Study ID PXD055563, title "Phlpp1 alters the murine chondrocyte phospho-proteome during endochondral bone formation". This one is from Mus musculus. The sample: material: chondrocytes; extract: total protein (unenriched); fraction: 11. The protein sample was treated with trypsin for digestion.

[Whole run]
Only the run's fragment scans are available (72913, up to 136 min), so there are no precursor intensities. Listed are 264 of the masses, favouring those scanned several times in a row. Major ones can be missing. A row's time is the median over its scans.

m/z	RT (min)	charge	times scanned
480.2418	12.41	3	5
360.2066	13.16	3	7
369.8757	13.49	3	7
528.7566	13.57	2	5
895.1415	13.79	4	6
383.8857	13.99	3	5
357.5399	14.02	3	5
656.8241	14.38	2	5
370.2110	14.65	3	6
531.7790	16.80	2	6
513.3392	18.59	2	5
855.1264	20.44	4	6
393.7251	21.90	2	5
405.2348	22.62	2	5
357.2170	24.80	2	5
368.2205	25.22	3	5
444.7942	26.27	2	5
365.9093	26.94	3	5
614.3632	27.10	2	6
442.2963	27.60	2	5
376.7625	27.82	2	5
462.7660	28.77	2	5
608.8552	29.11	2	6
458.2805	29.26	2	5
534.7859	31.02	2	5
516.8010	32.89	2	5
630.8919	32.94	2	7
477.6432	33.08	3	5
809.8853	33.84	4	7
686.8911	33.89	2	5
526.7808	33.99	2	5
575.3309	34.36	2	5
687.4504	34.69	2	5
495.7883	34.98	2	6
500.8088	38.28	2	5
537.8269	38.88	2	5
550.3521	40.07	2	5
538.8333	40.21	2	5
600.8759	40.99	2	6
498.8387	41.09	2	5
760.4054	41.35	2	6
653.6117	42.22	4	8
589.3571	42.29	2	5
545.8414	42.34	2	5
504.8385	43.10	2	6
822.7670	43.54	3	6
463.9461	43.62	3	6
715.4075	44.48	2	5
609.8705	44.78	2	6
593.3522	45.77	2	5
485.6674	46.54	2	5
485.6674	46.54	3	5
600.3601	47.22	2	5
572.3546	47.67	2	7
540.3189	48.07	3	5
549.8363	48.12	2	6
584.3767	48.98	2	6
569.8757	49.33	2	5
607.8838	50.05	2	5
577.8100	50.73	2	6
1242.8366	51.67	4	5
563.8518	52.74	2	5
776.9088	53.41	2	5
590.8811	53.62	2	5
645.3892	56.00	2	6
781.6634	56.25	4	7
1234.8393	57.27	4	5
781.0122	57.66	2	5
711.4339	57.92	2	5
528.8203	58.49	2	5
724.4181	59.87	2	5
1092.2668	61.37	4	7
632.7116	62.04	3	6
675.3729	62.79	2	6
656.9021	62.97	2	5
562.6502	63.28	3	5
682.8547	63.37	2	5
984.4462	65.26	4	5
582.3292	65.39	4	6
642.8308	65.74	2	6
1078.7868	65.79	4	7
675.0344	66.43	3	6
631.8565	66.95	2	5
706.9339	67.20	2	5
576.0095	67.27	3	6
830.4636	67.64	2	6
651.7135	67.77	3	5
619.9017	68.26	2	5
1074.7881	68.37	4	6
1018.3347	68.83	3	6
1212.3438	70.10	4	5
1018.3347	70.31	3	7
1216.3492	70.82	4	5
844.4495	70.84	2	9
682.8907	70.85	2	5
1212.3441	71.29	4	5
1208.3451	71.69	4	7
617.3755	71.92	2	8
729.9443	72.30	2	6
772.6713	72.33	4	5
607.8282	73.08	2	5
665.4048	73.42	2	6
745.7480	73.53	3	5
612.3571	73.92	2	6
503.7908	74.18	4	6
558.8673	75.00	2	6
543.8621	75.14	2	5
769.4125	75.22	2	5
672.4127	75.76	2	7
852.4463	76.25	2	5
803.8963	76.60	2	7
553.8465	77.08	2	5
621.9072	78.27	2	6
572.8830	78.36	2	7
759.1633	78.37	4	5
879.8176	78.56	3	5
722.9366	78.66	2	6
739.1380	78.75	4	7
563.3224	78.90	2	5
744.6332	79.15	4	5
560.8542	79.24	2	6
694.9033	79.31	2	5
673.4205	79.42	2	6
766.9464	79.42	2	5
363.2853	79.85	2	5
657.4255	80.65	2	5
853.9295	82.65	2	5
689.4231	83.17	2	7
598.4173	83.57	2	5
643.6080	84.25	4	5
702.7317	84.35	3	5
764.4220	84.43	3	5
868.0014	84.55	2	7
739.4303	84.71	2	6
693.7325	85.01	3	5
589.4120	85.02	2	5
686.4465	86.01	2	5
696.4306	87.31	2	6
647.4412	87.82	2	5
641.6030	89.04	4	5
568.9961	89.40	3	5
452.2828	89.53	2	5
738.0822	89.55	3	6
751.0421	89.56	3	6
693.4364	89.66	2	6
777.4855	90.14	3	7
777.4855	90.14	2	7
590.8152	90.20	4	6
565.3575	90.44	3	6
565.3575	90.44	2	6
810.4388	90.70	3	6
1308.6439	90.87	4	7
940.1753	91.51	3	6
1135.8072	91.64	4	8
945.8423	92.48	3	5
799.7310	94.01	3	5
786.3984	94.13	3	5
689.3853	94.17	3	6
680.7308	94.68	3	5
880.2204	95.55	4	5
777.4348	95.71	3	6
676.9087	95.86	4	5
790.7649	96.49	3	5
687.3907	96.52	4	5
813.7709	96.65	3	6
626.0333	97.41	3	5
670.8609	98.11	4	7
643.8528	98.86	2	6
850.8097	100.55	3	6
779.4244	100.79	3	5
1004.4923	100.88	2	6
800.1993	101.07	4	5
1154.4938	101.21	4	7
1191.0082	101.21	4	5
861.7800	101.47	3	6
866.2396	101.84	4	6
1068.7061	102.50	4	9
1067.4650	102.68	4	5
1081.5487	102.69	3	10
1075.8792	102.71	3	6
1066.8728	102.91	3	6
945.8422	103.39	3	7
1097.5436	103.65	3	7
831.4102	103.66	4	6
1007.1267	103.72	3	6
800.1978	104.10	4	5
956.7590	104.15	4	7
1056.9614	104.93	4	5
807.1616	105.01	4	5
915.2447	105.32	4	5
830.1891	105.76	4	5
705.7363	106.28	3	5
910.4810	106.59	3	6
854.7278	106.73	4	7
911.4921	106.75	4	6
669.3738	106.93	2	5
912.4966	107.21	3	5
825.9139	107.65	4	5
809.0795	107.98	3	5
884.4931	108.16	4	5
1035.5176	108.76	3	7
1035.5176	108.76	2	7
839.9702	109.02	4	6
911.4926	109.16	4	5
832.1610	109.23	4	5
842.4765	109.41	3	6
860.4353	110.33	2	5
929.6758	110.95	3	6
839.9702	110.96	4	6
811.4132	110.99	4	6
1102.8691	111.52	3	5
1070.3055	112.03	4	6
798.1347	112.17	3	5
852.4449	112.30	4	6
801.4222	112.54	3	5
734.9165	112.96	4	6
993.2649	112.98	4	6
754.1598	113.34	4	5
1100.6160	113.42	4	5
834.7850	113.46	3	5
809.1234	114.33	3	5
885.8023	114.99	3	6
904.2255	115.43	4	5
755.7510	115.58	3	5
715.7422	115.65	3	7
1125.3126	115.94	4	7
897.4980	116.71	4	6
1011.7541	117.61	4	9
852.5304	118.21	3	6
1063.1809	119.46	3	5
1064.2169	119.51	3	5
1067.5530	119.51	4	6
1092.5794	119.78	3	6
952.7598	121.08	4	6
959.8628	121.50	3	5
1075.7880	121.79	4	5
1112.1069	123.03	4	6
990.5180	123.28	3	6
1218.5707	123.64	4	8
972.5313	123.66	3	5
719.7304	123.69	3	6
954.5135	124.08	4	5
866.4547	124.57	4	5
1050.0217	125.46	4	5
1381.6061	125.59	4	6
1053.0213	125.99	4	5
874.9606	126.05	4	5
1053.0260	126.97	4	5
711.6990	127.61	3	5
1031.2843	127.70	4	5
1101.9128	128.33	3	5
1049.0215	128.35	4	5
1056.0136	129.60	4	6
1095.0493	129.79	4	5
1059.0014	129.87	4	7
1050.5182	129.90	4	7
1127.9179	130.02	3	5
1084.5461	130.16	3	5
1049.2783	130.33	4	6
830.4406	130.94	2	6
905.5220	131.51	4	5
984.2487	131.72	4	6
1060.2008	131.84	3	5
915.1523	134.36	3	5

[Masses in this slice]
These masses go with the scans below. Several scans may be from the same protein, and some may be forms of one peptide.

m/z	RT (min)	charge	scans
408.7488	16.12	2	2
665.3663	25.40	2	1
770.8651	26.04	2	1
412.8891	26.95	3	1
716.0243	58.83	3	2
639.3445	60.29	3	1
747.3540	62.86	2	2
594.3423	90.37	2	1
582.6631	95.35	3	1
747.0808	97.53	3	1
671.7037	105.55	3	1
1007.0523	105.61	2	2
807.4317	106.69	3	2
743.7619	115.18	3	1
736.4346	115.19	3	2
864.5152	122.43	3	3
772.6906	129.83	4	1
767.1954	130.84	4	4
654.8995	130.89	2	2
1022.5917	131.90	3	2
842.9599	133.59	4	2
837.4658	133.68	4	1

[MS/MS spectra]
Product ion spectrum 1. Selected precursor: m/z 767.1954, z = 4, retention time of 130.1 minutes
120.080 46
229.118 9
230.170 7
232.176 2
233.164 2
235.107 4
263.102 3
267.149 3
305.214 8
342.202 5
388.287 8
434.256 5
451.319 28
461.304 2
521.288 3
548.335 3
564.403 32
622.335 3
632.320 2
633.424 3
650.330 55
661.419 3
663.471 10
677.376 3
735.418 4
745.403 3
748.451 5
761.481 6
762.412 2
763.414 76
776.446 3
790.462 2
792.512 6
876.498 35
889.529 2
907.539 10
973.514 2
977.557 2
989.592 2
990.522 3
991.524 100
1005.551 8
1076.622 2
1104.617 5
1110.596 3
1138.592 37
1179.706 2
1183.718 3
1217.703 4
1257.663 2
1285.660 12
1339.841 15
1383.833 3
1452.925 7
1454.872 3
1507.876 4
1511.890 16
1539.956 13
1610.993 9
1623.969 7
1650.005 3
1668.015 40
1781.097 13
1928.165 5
Peak identities:
y1 +K[TMTpro] 451.319
y2 +L 564.403
y3 +V 663.471
y4 +E 792.512
y5 +D 907.539
y6 +K[TMTpro] 1339.841
y7 +L 1452.925
y8 +S 1539.956
y9 +A 1610.993
y10 +G 1668.015
y11 +L 1781.097
y12 +F 1928.165
b1 +[TMTpro]-E 434.256
b2 +S 521.288
b3 +E 650.330
b4 +I 763.414
b5 +I 876.498
b6 +D 991.524
b7 +F 1138.592
b8 +F 1285.660
y5-H2O 889.529
y6-H2O²⁺ 661.419
y8-H2O²⁺ 761.481
y10-H2O 1650.005
b3-H2O 632.320
b4-H2O 745.403
b6-H2O 973.514
a3 622.335
a4 735.418
a7 1110.596
a8 1257.663
int(ID) 229.118
int(DF-CO) 235.107
int(DF) 263.102
int(IID) 342.202
int(K[TMTpro]D) 548.335
int(SLK[TMTpro]) 633.424
int(K[TMTpro]DE) 677.376
int(SLK[TMTpro]D) 748.451
int(K[TMTpro]DEV) 776.446
int(LK[TMTpro]DE) 790.462
immonium F 120.080
cleaved tag 305.214
Putative peptide: [TMTpro]-ESEIIDFFLGASLK[TMTpro]DEVLK[TMTpro]
Confidence: 0.99
Source protein: Small ribosomal subunit protein uS5 (Rps2, P25444)

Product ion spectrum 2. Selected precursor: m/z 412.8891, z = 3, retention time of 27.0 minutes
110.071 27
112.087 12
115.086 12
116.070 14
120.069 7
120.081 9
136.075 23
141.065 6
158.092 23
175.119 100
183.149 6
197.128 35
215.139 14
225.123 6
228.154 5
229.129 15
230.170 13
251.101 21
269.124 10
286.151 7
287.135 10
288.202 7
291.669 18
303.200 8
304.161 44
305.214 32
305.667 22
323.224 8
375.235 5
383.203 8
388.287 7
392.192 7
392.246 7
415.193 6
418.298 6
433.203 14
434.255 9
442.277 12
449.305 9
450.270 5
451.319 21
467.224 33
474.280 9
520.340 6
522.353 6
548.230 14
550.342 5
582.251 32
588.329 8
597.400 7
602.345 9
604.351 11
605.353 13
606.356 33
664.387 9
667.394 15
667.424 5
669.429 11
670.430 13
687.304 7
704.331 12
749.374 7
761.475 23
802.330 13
Peak identities:
y1 +R 175.119
y2 +E 304.161
y3 +E 433.203
y4 +D 548.230
y5 +R 704.331
b1 +[TMTpro]-L 418.298
y1-NH3 158.092
y2-H2O 286.151
y2-NH3 287.135
y3-H2O 415.193
y5-NH3 687.304
y6-NH3 802.330
immonium R-NH3 112.087
cleaved tag 305.214
Putative peptide: [TMTpro]-LDRDEER
Confidence: 0.98
Source protein: Ubiquitin carboxyl-terminal hydrolase 8 (Usp8, Q80U87)

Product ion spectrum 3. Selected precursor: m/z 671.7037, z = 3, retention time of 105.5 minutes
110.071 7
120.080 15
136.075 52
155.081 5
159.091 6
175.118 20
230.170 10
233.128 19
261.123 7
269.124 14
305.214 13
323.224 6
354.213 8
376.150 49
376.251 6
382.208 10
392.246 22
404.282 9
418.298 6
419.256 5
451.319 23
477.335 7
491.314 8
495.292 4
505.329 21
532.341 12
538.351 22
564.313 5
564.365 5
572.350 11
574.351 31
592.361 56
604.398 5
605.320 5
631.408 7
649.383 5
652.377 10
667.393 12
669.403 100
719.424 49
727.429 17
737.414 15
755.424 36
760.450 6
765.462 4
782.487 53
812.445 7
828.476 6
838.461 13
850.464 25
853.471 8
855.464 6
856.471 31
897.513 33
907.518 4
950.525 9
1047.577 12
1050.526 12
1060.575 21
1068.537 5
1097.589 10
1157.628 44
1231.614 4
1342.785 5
Peak identities:
y1 +R 175.118
y5 572.350
y6 +P 669.403
y7 +L 782.487
y8 +D 897.513
y9 +Y 1060.575
y10 +P 1157.628
b1 +[TMTpro]-S 392.246
b2 +I 505.329
b3 +S 592.361
b4 +Y 755.424
b5 +T 856.471
b8 +PYD 1231.614
y6-NH3 652.377
y7-NH3 765.462
b3-H2O 574.351
b4-H2O 737.414
b5-H2O 838.461
a2 477.335
a3 564.365
a4 727.429
a5 828.476
int(PG) 155.081
int(PY-CO) 233.128
int(PY) 261.123
int(PGN) 269.124
int(PYD) 376.150
int(LPGN) 382.208
int(PGNLL) 495.292
immonium Y 136.075
cleaved tag 305.214
Putative peptide: [TMTpro]-SISYTPYDLPGNLLR
Confidence: 0.99
Source protein: Leucine-rich repeat-containing protein 58 (Lrrc58, Q3UGP9)

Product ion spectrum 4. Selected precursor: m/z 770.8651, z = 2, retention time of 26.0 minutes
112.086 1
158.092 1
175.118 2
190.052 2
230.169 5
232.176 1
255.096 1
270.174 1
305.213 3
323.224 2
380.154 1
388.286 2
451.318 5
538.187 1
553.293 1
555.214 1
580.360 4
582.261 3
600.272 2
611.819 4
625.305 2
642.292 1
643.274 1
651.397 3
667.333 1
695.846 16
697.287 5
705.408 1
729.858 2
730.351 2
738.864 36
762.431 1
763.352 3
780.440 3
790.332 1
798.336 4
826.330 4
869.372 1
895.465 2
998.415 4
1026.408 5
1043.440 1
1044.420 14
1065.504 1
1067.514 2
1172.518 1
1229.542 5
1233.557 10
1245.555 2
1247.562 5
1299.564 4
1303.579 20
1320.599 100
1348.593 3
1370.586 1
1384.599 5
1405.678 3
Peak identities:
y1 +K[TMTpro] 451.318
y2 +E 580.360
y3 +A 651.397
y4 +E 780.440
y5 +D 895.465
y8²⁺ +GNR 611.819
b1 +[Acetyl]-M[Oxidation] 190.052
y4-H2O 762.431
y9-H2O²⁺ 667.333
b2-CH4SO 255.096
b5-CH4SO 582.261
b6-CH4SO 697.287
b7-CH4SO 826.330
b9-CH4SO 1026.408
precursor-CH4SO²⁺ 738.864
immonium R-NH3 112.086
cleaved tag 305.213
Putative peptide: [Acetyl]-M[Oxidation]EGNRDEAEK[TMTpro]
Confidence: 0.90
Source protein: DnaJ homolog subfamily B member 14 (Dnajb14, Q149L6)

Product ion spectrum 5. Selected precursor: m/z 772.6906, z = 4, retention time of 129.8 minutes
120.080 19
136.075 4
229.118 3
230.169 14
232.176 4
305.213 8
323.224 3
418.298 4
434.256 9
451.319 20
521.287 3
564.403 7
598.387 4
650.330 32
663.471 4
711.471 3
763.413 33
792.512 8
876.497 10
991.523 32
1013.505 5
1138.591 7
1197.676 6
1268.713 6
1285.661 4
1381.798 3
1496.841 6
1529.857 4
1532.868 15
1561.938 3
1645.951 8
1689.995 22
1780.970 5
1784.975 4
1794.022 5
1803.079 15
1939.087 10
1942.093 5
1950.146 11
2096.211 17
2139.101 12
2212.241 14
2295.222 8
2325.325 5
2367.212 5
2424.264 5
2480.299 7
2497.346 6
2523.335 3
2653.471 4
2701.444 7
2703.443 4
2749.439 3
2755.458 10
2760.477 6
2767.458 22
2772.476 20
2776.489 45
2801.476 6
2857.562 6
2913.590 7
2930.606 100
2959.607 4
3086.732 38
Against scan 1, this peptide measures about 21.98 Da heavier. Shared peaks include scan 1's b5, b6, b7, b8, y1, y2, y3 and y4. Moved by the same mass: that scan's y8 to 1561.938, y10 to 1689.995, y11 to 1803.079, y12 to 1950.146.
Peak identities:
y1 +K[TMTpro] 451.319
y2 +L 564.403
y3 +V 663.471
y4 +E 792.512
y8 1561.938
y10 +GA 1689.995
y11 +L 1803.079
y12 +F 1950.146
y14 +DF 2212.241
y15 +I 2325.325
b1 +[TMTpro]-E 434.256
b2 +S 521.287
b3 +E 650.330
b4 +I 763.413
b5 +I 876.497
b6 +D 991.523
b7 +F 1138.591
b8 +F 1285.661
immonium F 120.080
cleaved tag 305.213
Putative peptide: [TMTpro]-ESEIIDFFLGASLK[TMTpro]DEVLK[TMTpro] + a sodium ion in place of a proton (+21.982 Da) (site open)
Confidence: 0.90
Source protein: Small ribosomal subunit protein uS5 (Rps2, P25444)

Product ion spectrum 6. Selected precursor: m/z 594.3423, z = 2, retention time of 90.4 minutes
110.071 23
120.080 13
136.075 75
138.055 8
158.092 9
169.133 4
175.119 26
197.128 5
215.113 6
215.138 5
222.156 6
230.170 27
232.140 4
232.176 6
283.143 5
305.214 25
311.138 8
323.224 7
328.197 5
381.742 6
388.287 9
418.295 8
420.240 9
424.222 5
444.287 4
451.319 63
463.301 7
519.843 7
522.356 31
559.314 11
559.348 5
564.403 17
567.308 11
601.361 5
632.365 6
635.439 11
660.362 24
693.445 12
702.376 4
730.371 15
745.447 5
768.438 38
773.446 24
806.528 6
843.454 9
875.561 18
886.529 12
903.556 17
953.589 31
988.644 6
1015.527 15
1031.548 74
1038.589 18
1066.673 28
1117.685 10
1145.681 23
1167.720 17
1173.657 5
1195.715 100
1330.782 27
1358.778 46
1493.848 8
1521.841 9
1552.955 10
Peak identities:
y1 +R 175.119
y2 +G 232.140
y6 768.438
b1 +[TMTpro]-D 420.240
b2 +F 567.308
b3 +Y 730.371
b4 +L 843.454
y1-NH3 158.092
y2-NH3 215.113
y3-NH3 328.197
a3 702.376
int(FYL) 424.222
immonium F 120.080
immonium Y 136.075
cleaved tag 305.214
Putative peptide: [TMTpro]-DFYLLGR
Confidence: 0.99
Source protein: Gamma-tubulin complex component 4 (Tubgcp4, Q9D4F8)

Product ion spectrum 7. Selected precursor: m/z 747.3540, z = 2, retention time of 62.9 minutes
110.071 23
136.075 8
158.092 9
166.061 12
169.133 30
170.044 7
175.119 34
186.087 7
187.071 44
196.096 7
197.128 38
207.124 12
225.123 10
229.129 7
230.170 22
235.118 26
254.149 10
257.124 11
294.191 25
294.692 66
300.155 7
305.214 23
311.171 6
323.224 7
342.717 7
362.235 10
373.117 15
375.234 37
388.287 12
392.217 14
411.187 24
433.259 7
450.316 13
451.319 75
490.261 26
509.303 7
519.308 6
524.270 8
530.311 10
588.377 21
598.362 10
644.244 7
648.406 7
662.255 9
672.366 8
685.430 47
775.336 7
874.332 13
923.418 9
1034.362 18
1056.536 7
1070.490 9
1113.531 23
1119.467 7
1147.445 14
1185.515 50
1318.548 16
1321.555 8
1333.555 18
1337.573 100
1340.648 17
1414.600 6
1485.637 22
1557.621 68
Peak identities:
y1 +R 175.119
y3 +SI 375.234
y4 +D 490.261
b1 +[TMTpro]-G 362.235
b2 +F 509.303
b3 +Y 672.366
b7 1119.467
y1-NH3 158.092
immonium Y 136.075
cleaved tag 305.214
Putative peptide: [TMTpro]-GFYC[Carbamidomethyl]GDDSIR
Confidence: 0.90
Source protein: Phospholipid phosphatase 2 (Plpp2, Q9DAX2)

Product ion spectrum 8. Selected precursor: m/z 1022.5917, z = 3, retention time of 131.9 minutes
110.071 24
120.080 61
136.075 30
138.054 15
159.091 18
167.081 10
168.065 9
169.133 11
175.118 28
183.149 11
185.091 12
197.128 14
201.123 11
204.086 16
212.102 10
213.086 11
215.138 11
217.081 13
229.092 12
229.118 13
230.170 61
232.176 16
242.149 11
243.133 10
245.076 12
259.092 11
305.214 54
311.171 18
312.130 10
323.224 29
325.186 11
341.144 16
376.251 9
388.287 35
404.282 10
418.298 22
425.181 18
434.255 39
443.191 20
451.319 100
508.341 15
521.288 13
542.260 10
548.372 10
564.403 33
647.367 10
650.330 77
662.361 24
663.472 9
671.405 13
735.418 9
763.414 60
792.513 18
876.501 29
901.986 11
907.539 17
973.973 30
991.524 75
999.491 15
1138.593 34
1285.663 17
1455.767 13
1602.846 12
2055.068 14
Same neutral mass as scan 1, in a different charge state, but 2 min later. Recurring here: scan 1's b6, b7, b8, y1, y2, y3, y4 and y5.
Peak identities:
y1 +K[TMTpro] 451.319
y2 +L 564.403
y3 +V 663.472
y4 +E 792.513
y5 +D 907.539
b1 +[TMTpro]-E 434.255
b2 +S 521.288
b3 +E 650.330
b4 +I 763.414
b5 +I 876.501
b6 +D 991.524
b7 +F 1138.593
b8 +F 1285.663
b10 +LG 1455.767
a4 735.418
int(SL) 201.123
int(EI-CO) 215.138
int(SE) 217.081
int(ID) 229.118
int(LGA) 242.149
int(EI) 243.133
int(DE) 245.076
immonium F 120.080
cleaved tag 305.214
Putative peptide: [TMTpro]-ESEIIDFFLGASLK[TMTpro]DEVLK[TMTpro]
Confidence: 0.99
Source protein: Small ribosomal subunit protein uS5 (Rps2, P25444)

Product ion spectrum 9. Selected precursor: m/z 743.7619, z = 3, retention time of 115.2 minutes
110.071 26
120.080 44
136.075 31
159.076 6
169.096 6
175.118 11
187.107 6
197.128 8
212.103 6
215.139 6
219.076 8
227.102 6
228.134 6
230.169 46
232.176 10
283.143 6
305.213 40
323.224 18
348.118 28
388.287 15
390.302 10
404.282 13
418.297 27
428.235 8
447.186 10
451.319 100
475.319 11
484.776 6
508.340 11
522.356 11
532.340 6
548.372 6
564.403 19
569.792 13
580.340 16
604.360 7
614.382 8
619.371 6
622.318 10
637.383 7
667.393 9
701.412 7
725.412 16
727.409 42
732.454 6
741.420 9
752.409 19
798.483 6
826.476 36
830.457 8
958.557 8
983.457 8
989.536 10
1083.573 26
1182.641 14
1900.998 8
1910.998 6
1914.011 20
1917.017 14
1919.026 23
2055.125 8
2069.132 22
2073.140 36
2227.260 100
Peak identities: none made
Putative peptide: not identified

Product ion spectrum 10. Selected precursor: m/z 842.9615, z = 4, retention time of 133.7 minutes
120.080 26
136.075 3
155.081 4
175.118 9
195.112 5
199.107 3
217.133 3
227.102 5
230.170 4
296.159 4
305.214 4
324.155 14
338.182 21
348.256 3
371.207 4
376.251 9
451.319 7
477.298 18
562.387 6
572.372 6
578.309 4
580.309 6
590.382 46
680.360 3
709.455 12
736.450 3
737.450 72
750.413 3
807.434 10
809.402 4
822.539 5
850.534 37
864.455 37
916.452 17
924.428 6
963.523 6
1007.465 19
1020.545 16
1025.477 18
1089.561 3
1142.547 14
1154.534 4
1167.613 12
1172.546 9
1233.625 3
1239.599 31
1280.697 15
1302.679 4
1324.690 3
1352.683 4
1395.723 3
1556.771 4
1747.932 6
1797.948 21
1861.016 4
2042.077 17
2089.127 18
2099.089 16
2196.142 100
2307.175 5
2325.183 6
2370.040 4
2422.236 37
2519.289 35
Peak identities: none made
Putative peptide: unknown

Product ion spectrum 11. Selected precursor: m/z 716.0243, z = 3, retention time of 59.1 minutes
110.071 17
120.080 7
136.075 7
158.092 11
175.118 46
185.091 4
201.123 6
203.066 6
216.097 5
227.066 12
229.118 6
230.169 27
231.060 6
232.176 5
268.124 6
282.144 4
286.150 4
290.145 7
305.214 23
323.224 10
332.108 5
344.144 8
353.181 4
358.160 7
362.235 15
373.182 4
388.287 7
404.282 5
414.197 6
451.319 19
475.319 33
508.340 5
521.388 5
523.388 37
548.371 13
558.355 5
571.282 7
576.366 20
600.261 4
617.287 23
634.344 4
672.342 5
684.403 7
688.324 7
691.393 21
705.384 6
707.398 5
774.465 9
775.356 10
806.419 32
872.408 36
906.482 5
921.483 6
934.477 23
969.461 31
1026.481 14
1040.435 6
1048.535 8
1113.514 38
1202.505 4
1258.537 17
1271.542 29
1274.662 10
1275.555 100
Peak identities:
y1 +R 175.118
y2 +D 290.145
y5 +PTE 617.287
y6 +A 688.324
y7 +S 775.356
y8 +P 872.408
y9 +P 969.461
y10 +G 1026.481
y11 +S 1113.514
b1 +[TMTpro]-G 362.235
b2 +L 475.319
b3 +T 576.366
b4 +D 691.393
b5 +D 806.419
b6 +Q 934.477
b10 1274.662
y1-NH3 158.092
y5-NH3 600.261
b3-H2O 558.355
a3 548.371
a6 906.482
int(PS) 185.091
int(DD-CO) 203.066
int(DD) 231.060
int(PPS) 282.144
int(TDD) 332.108
int(PPSA) 353.181
cleaved tag 305.214
Putative peptide: [TMTpro]-GLTDDQVSGPPSAPTEDR
Confidence: 0.99
Source protein: TFG protein (Tfg, Q9Z1A1)

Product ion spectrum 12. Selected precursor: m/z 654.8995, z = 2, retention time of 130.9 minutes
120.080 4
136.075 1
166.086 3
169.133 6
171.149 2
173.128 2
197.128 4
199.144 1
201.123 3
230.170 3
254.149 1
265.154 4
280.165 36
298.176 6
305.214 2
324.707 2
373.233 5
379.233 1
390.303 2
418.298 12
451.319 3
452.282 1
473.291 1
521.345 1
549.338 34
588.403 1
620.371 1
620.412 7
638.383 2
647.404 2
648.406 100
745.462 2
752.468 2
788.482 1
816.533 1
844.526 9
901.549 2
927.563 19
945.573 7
Peak identities:
y1 +F 166.086
y2 +V 265.154
b1 +[TMTpro]-L 418.298
b2 +M 549.338
b3 +V 648.406
b4 +P 745.462
b5 +V 844.526
b6 +T 945.573
b6-H2O 927.563
a1 390.303
a2 521.345
a3 620.412
a5 816.533
int(VP-CO) 169.133
int(VV-CO) 171.149
int(VT-CO) 173.128
int(VP) 197.128
int(VV) 199.144
int(VT) 201.123
int(PVT-H2O) 280.165
int(PVT) 298.176
immonium F 120.080
cleaved tag 305.214
Putative peptide: [TMTpro]-LMVPVTVVF
Confidence: 0.99
Source protein: GPI-anchor transamidase component PIGS (Pigs, Q6PD26)

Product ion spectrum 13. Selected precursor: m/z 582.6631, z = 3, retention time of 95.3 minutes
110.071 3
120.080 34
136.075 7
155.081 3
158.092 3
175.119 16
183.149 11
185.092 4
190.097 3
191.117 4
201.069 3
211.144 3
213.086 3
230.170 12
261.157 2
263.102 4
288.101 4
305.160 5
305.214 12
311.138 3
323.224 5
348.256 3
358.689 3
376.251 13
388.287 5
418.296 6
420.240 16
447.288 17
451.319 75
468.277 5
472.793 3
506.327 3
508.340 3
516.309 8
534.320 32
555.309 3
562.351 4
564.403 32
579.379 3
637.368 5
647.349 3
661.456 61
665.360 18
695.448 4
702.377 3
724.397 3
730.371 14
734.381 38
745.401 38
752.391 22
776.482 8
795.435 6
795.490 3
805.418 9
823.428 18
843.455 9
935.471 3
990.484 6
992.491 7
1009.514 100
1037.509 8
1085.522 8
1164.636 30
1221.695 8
Peak identities:
y1 +K[TMTpro] 451.319
y2 +L 564.403
y3 +P 661.456
y4 +D 776.482
b1 +[TMTpro]-A 376.251
b2 +A 447.288
b3 +S 534.320
b4 +M 665.360
b5 +S 752.391
b6 +A 823.428
b8 +FD 1085.522
b3-H2O 516.309
b4-H2O 647.349
b5-H2O 734.381
b6-H2O 805.418
a1 348.256
a3 506.327
a4 637.368
a5 724.397
a6 795.435
int(PL-CO) 183.149
int(DP-CO) 185.092
int(PL) 211.144
int(DP) 213.086
int(FD) 263.102
immonium F 120.080
cleaved tag 305.214
Putative peptide: [TMTpro]-AASMSAFDPLK[TMTpro]
Confidence: 0.99
Source protein: TFG protein (Tfg, Q9Z1A1)

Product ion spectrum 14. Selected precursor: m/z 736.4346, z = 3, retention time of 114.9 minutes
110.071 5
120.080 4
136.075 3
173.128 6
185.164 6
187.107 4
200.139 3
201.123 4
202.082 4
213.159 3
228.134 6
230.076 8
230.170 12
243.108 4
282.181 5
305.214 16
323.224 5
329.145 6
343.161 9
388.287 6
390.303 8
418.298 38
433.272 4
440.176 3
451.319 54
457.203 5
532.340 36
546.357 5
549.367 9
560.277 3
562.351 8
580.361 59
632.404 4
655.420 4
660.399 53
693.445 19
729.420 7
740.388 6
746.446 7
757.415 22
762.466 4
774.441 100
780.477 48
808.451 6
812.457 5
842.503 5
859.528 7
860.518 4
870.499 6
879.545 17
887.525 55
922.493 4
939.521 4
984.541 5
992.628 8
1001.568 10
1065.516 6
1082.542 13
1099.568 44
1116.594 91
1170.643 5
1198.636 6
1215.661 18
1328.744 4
Peak identities:
y1 +K[TMTpro] 451.319
y2 +E 580.361
y3 +L 693.445
y4 +S 780.477
y5 +V 879.545
y6 +L 992.628
y7²⁺ +V 546.357
b1 +[TMTpro]-L 418.298
b2 +N 532.340
b3 +Q 660.399
b4 +N 774.441
b5 +L 887.525
b6 +N 1001.568
b7 +D 1116.594
b8 +V 1215.661
b9 +L 1328.744
y2-H2O 562.351
y4-H2O 762.466
b4-NH3 757.415
b5-NH3 870.499
b6-NH3 984.541
b7-NH3 1099.568
b8-NH3 1198.636
a1 390.303
a3 632.404
a4 746.446
a5 859.528
int(SL-CO) 173.128
int(VL-CO) 185.164
int(VS) 187.107
int(NL-CO) 200.139
int(SL) 201.123
int(ND-CO) 202.082
int(VL) 213.159
int(NL) 228.134
int(ND) 230.076
int(NQ) 243.108
int(NDV) 329.145
int(LND) 343.161
int(NLND) 457.203
cleaved tag 305.214
Putative peptide: [TMTpro]-LNQNLNDVLVSLEK[TMTpro]
Confidence: 0.99
Source protein: Myc box-dependent-interacting protein 1 (Bin1, O08539)

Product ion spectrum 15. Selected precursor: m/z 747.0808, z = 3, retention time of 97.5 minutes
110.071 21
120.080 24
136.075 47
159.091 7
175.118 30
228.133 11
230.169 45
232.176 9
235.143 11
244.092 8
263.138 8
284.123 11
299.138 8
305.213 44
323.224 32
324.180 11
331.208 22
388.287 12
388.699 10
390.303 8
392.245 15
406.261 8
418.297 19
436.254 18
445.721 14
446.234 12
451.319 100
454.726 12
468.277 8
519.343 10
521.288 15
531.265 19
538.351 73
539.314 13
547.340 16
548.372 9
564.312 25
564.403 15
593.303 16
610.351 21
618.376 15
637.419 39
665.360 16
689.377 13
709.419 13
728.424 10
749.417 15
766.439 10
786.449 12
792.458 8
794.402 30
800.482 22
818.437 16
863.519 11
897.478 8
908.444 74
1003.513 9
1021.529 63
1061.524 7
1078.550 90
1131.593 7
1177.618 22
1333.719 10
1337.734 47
Peak identities:
y1 +K[TMTpro] 451.319
y2 +S 538.351
y3 +V 637.419
y4 +Y 800.482
b1 +[TMTpro]-M 436.254
b2 +Q 564.312
b3 +T 665.360
b4 +E 794.402
b5 +N 908.444
b6 +L 1021.529
b7 +G 1078.550
b8 +V 1177.618
b6-H2O 1003.513
b7-NH3 1061.524
int(NL) 228.133
int(VY-CO) 235.143
int(EN) 244.092
int(VY) 263.138
immonium Y 136.075
cleaved tag 305.213
Putative peptide: [TMTpro]-MQTENLGVVYYVSK[TMTpro]
Confidence: 0.99
Source protein: DnaJ homolog subfamily B member 14 (Dnajb14, Q149L6)

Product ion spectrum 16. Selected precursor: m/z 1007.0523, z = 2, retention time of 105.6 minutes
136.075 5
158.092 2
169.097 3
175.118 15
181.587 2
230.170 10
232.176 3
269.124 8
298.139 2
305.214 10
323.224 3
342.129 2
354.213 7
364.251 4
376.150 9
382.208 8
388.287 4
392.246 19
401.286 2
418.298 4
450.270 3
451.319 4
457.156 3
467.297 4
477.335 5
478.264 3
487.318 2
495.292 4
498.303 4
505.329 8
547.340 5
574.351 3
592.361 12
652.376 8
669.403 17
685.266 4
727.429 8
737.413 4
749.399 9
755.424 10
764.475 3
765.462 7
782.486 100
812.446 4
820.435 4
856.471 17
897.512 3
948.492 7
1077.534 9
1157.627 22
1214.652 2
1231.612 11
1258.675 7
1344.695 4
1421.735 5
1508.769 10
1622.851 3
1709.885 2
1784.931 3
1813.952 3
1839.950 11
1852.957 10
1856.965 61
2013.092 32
Same neutral mass as scan 3, in a different charge state and at about the same time. Shared peaks include that scan's b4, b5, b8, y1, y6, y7, y8 and y10.
Peak identities:
y1 +R 175.118
y3 +LL 401.286
y6 +PGN 669.403
y7 +L 782.486
y8 +D 897.512
y10 +PY 1157.627
y11 +T 1258.675
y12 +Y 1421.735
y13 +S 1508.769
b1 +[TMTpro]-S 392.246
b2 +I 505.329
b3 +S 592.361
b4 +Y 755.424
b5 +T 856.471
b8 +PYD 1231.612
b9 +L 1344.695
y1-NH3 158.092
y4-NH3 498.303
y6-NH3 652.376
y7-NH3 765.462
b2-H2O 487.318
b3-H2O 574.351
b4-H2O 737.413
a1 364.251
a2 477.335
a4 727.429
precursor 2013.092
int(PGN) 269.124
int(PYD) 376.150
int(LPGN) 382.208
int(PGNLL) 495.292
immonium Y 136.075
cleaved tag 305.214
Putative peptide: [TMTpro]-SISYTPYDLPGNLLR
Confidence: 0.99
Source protein: Leucine-rich repeat-containing protein 58 (Lrrc58, Q3UGP9)

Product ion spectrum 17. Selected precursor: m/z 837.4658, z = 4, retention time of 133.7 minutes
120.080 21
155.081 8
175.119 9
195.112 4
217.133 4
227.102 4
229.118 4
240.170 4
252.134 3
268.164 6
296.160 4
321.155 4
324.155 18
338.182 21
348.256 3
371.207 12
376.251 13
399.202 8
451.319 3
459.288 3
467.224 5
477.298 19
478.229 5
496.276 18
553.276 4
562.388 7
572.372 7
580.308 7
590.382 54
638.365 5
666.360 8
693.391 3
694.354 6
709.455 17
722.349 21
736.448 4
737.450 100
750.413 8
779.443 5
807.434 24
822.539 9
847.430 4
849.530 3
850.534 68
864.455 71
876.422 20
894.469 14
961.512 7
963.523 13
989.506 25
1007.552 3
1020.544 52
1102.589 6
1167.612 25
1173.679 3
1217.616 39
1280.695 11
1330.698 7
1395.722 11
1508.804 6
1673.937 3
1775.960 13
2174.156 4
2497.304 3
Peak identities:
y1 +R 175.119
y2 +Y 338.182
y3 +E 467.224
y4 +L 580.308
y5 +L 693.391
y6 +G 750.413
y7 +G 807.434
y8 +G 864.455
y9 +V 963.523
y10 +G 1020.544
y11 +F 1167.612
y12 +L 1280.695
y13 +D 1395.722
y14 +I 1508.804
y17 +PGI 1775.960
y21 2174.156
y24 +PPE 2497.304
b1 +[TMTpro]-A 376.251
b2 +T 477.298
b3 +L 590.382
b4 +F 737.450
b5 +L 850.534
b8 +PPE 1173.679
y2-NH3 321.155
y8-NH3 847.430
b2-H2O 459.288
b3-H2O 572.372
a1 348.256
a3 562.388
a4 709.455
a5 822.539
int(PG) 155.081
int(PP) 195.112
int(PE) 227.102
int(ID) 229.118
int(PGP) 252.134
int(PGI) 268.164
int(PPE) 324.155
int(PGPF) 399.202
int(PPEPG) 478.229
int(PGIID) 496.276
int(PGPFPG) 553.276
immonium F 120.080
Putative peptide: [TMTpro]-ATLFLPPEPGPFPGIIDLFGVGGGLLEYR
Confidence: 0.99
Source protein: Acyl-coenzyme A thioesterase 1 (Acot1, O55137) (or a close relative)

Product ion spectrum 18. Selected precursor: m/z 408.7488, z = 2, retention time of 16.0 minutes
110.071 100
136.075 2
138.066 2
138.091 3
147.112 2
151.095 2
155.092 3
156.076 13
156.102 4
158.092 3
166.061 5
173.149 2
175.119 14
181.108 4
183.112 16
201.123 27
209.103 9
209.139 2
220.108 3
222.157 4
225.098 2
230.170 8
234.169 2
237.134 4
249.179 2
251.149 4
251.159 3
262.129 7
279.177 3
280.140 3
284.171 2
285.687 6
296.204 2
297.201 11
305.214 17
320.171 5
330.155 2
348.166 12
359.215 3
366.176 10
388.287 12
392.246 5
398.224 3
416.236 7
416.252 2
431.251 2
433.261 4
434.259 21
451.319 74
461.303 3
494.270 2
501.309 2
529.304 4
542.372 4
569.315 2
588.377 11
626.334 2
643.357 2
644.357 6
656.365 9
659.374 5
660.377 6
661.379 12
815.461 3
Peak identities: none made
Putative peptide: no peptide assigned

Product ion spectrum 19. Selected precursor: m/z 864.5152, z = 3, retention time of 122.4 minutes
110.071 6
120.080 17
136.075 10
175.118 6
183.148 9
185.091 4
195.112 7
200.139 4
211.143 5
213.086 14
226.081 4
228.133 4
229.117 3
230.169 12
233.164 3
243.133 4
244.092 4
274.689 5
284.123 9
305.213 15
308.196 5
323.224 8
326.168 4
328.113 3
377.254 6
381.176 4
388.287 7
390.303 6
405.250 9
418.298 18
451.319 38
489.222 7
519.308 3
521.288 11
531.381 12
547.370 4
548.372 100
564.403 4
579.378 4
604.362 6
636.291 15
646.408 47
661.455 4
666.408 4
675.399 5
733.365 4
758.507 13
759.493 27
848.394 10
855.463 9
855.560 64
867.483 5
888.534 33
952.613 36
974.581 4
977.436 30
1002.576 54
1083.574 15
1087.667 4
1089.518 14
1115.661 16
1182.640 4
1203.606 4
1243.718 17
Peak identities:
y1 +K[TMTpro] 451.319
y2 +P 548.372
y2²⁺ 274.689
y3 +I 661.455
y4 +P 758.507
y5 +P 855.560
y6 +P 952.613
b1 +[TMTpro]-L 418.298
b2 +L 531.381
b3 +D 646.408
b4 +L 759.493
b5 +E 888.534
b6 +N 1002.576
b7 +I 1115.661
b8 +Q 1243.718
a1 390.303
a6 974.581
a7 1087.667
int(IP-CO) 183.148
int(PD-CO) 185.091
int(PP) 195.112
int(NI-CO) 200.139
int(IP) 211.143
int(PD) 213.086
int(EN-H2O) 226.081
int(NI) 228.133
int(LD) 229.117
int(LE) 243.133
int(EN) 244.092
int(PDA) 284.123
int(PPI) 308.196
int(IPD) 326.168
int(PDAP) 381.176
int(PPPI) 405.250
cleaved tag 305.213
Putative peptide: [TMTpro]-LLDLENIQIPDAPPPIPK[TMTpro]
Confidence: 0.99
Source protein: Engulfment and cell motility protein 1 (Elmo1, Q8BPU7)
Likely also present: [TMTpro]-SEPDDELLFDFLNSSQK[TMTpro] [z=3] - b2 521.288, y2 579.378, y3 666.408, b4 733.365, b5 848.394, y5 867.483, b6 977.436, b8 1203.606

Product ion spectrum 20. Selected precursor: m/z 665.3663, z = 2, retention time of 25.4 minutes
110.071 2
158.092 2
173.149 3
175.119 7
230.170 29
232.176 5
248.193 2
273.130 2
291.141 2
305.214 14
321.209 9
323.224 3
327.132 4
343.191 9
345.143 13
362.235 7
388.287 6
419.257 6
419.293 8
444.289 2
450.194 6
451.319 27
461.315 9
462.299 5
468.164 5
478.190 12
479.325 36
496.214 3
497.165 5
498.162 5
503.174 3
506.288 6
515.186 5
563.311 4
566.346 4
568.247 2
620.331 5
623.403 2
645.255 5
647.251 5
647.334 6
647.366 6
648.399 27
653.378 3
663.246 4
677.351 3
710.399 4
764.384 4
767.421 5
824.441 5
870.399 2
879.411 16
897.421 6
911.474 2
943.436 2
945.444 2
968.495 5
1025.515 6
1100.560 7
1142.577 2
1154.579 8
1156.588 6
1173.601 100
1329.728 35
Peak identities:
y1 +K[TMTpro] 451.319
y2 +D 566.346
y3 +S 653.378
y4 +G 710.399
y5 +G 767.421
y6 +G 824.441
y7 +S 911.474
y8 +G 968.495
b1 +[TMTpro]-G 362.235
b2 +G 419.257
b3 +S 506.288
b4 +G 563.311
b5 +G 620.331
b6 +G 677.351
b7 +S 764.384
b8 +D 879.411
precursor 1329.728
cleaved tag 305.214
Putative peptide: [TMTpro]-GGSGGGSDK[TMTpro]
Confidence: 0.99
Source protein: FMR1 autosomal homolog 2 (Fxr2, A0A991EKZ2)

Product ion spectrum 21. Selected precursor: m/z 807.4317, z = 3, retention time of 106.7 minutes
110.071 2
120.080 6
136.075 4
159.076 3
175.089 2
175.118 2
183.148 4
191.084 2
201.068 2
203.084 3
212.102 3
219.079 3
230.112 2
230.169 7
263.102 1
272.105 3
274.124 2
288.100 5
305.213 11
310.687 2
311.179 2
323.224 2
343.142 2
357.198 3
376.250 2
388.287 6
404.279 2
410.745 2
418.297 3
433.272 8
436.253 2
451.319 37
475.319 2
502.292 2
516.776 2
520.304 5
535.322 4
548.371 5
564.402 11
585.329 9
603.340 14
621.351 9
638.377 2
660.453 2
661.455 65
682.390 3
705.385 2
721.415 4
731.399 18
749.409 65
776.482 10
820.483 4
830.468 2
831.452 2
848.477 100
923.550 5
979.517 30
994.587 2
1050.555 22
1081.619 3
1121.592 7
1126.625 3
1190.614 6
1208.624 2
Relative to scan 13, this peptide measures about 674.31 Da heavier. The peaks in common include scan 13's y1, y2, y3 and y4. Moved by the same mass: scan 13's b1 to 1050.555 (b7 here), b2 to 1121.592 (b8 here), b3 to 1208.624 (b9 here).
Peak identities:
y1 +K[TMTpro] 451.319
y2 +L 564.402
y3 +P 661.455
y4 +D 776.482
y5 +F 923.550
y6 +A 994.587
y7 +S 1081.619
b1 +[TMTpro]-Q 433.272
b2 +S 520.304
b3 +T 621.351
b4 +Q 749.409
b5 +V 848.477
b6 +M 979.517
b7 +A 1050.555
b8 +A 1121.592
b9 +S 1208.624
b2-H2O 502.292
b3-H2O 603.340
b4-H2O 731.399
b5-H2O 830.468
b5-NH3 831.452
b9-H2O 1190.614
a4 721.415
a5 820.483
int(AS) 159.076
int(MA-CO) 175.089
int(SM-CO) 191.084
int(SM-H2O) 201.068
int(MA) 203.084
int(TQ-H2O) 212.102
int(SM) 219.079
int(TQ) 230.112
int(FD) 263.102
int(MAA) 274.124
immonium F 120.080
cleaved tag 305.213
Putative peptide: [TMTpro]-QSTQVMAASMSAFDPLK[TMTpro]
Confidence: 0.99
Source protein: TFG protein (Tfg, Q9Z1A1)

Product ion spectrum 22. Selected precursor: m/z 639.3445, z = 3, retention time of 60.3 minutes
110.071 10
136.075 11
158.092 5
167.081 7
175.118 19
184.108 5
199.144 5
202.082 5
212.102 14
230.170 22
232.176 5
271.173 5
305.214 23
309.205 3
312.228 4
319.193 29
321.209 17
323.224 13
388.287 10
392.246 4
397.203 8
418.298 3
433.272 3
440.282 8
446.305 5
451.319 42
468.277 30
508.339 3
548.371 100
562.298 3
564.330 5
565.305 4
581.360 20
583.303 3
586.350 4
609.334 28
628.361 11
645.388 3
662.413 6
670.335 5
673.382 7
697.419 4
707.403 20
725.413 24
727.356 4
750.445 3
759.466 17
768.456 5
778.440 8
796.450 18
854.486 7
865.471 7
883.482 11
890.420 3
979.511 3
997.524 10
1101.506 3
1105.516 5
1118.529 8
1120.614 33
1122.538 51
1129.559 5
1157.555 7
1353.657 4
Peak identities:
y1 +K[TMTpro] 451.319
y2 +P 548.371
y3 +N 662.413
y4 +P 759.466
b1 +[TMTpro]-Y 468.277
b2 +L 581.360
b4 +GS 725.413
b5 +A 796.450
b6 +S 883.482
b7 +N 997.524
b8 +C[Carbamidomethyl] 1157.555
y3-NH3 645.388
b4-H2O 707.403
b5-H2O 778.440
b6-H2O 865.471
b7-H2O 979.511
a1 440.282
a4 697.419
a5 768.456
a8 1129.559
int(PN-CO) 184.108
int(SN) 202.082
int(PN) 212.102
immonium Y 136.075
cleaved tag 305.214
Putative peptide: [TMTpro]-YLGSASNC[Carbamidomethyl]PNPK[TMTpro]
Confidence: 0.99
Source protein: Leucine-rich repeat-containing protein 58 (Lrrc58, Q3UGP9)

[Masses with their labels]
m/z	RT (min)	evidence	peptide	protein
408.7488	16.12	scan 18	no label	-
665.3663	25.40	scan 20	[TMTpro]-GGSGGGSDK[TMTpro]	Fxr2
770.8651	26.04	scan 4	[Acetyl]-M[Oxidation]EGNRDEAEK[TMTpro]	Dnajb14
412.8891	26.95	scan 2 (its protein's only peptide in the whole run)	[TMTpro]-LDRDEER	Usp8 (rests on one peptide)
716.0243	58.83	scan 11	[TMTpro]-GLTDDQVSGPPSAPTEDR	Tfg
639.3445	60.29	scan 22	[TMTpro]-YLGSASNC[Carbamidomethyl]PNPK[TMTpro]	Lrrc58
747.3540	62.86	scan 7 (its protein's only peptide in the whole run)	[TMTpro]-GFYC[Carbamidomethyl]GDDSIR	Plpp2 (rests on one peptide)
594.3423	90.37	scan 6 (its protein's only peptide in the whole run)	[TMTpro]-DFYLLGR	Tubgcp4 (rests on one peptide)
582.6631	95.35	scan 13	[TMTpro]-AASMSAFDPLK[TMTpro]	Tfg
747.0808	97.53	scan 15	[TMTpro]-MQTENLGVVYYVSK[TMTpro]	Dnajb14
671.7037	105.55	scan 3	[TMTpro]-SISYTPYDLPGNLLR	Lrrc58
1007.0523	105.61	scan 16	[TMTpro]-SISYTPYDLPGNLLR	Lrrc58
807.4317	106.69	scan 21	[TMTpro]-QSTQVMAASMSAFDPLK[TMTpro]	Tfg
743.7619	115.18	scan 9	no label	-
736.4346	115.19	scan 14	[TMTpro]-LNQNLNDVLVSLEK[TMTpro]	Bin1
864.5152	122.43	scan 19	[TMTpro]-LLDLENIQIPDAPPPIPK[TMTpro]	Elmo1
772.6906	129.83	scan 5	[TMTpro]-ESEIIDFFLGASLK[TMTpro]DEVLK[TMTpro] with a sodium ion in place of a proton (+21.982 Da) (unlocalised)	Rps2
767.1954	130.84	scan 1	[TMTpro]-ESEIIDFFLGASLK[TMTpro]DEVLK[TMTpro]	Rps2
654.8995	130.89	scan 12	[TMTpro]-LMVPVTVVF	Pigs
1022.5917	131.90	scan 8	[TMTpro]-ESEIIDFFLGASLK[TMTpro]DEVLK[TMTpro]	Rps2
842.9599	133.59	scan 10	no label	-
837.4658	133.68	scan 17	[TMTpro]-ATLFLPPEPGPFPGIIDLFGVGGGLLEYR	Acot1 (or a close relative)

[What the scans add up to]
- Scans 3, 16 and 22: 2 peptides of Leucine-rich repeat-containing protein 58 (Lrrc58, Q3UGP9). These scans cover residues 269-295 of its 366 residues.
- Scans 4 and 15: 2 peptides of DnaJ homolog subfamily B member 14 (Dnajb14, Q149L6). These scans cover residues 1-10 and 289-302 of its 379 residues.
- Scans 11, 13 and 21: 3 peptides of TFG protein (Tfg, Q9Z1A1). These scans cover residues 157-173 and 187-204 of its 397 residues.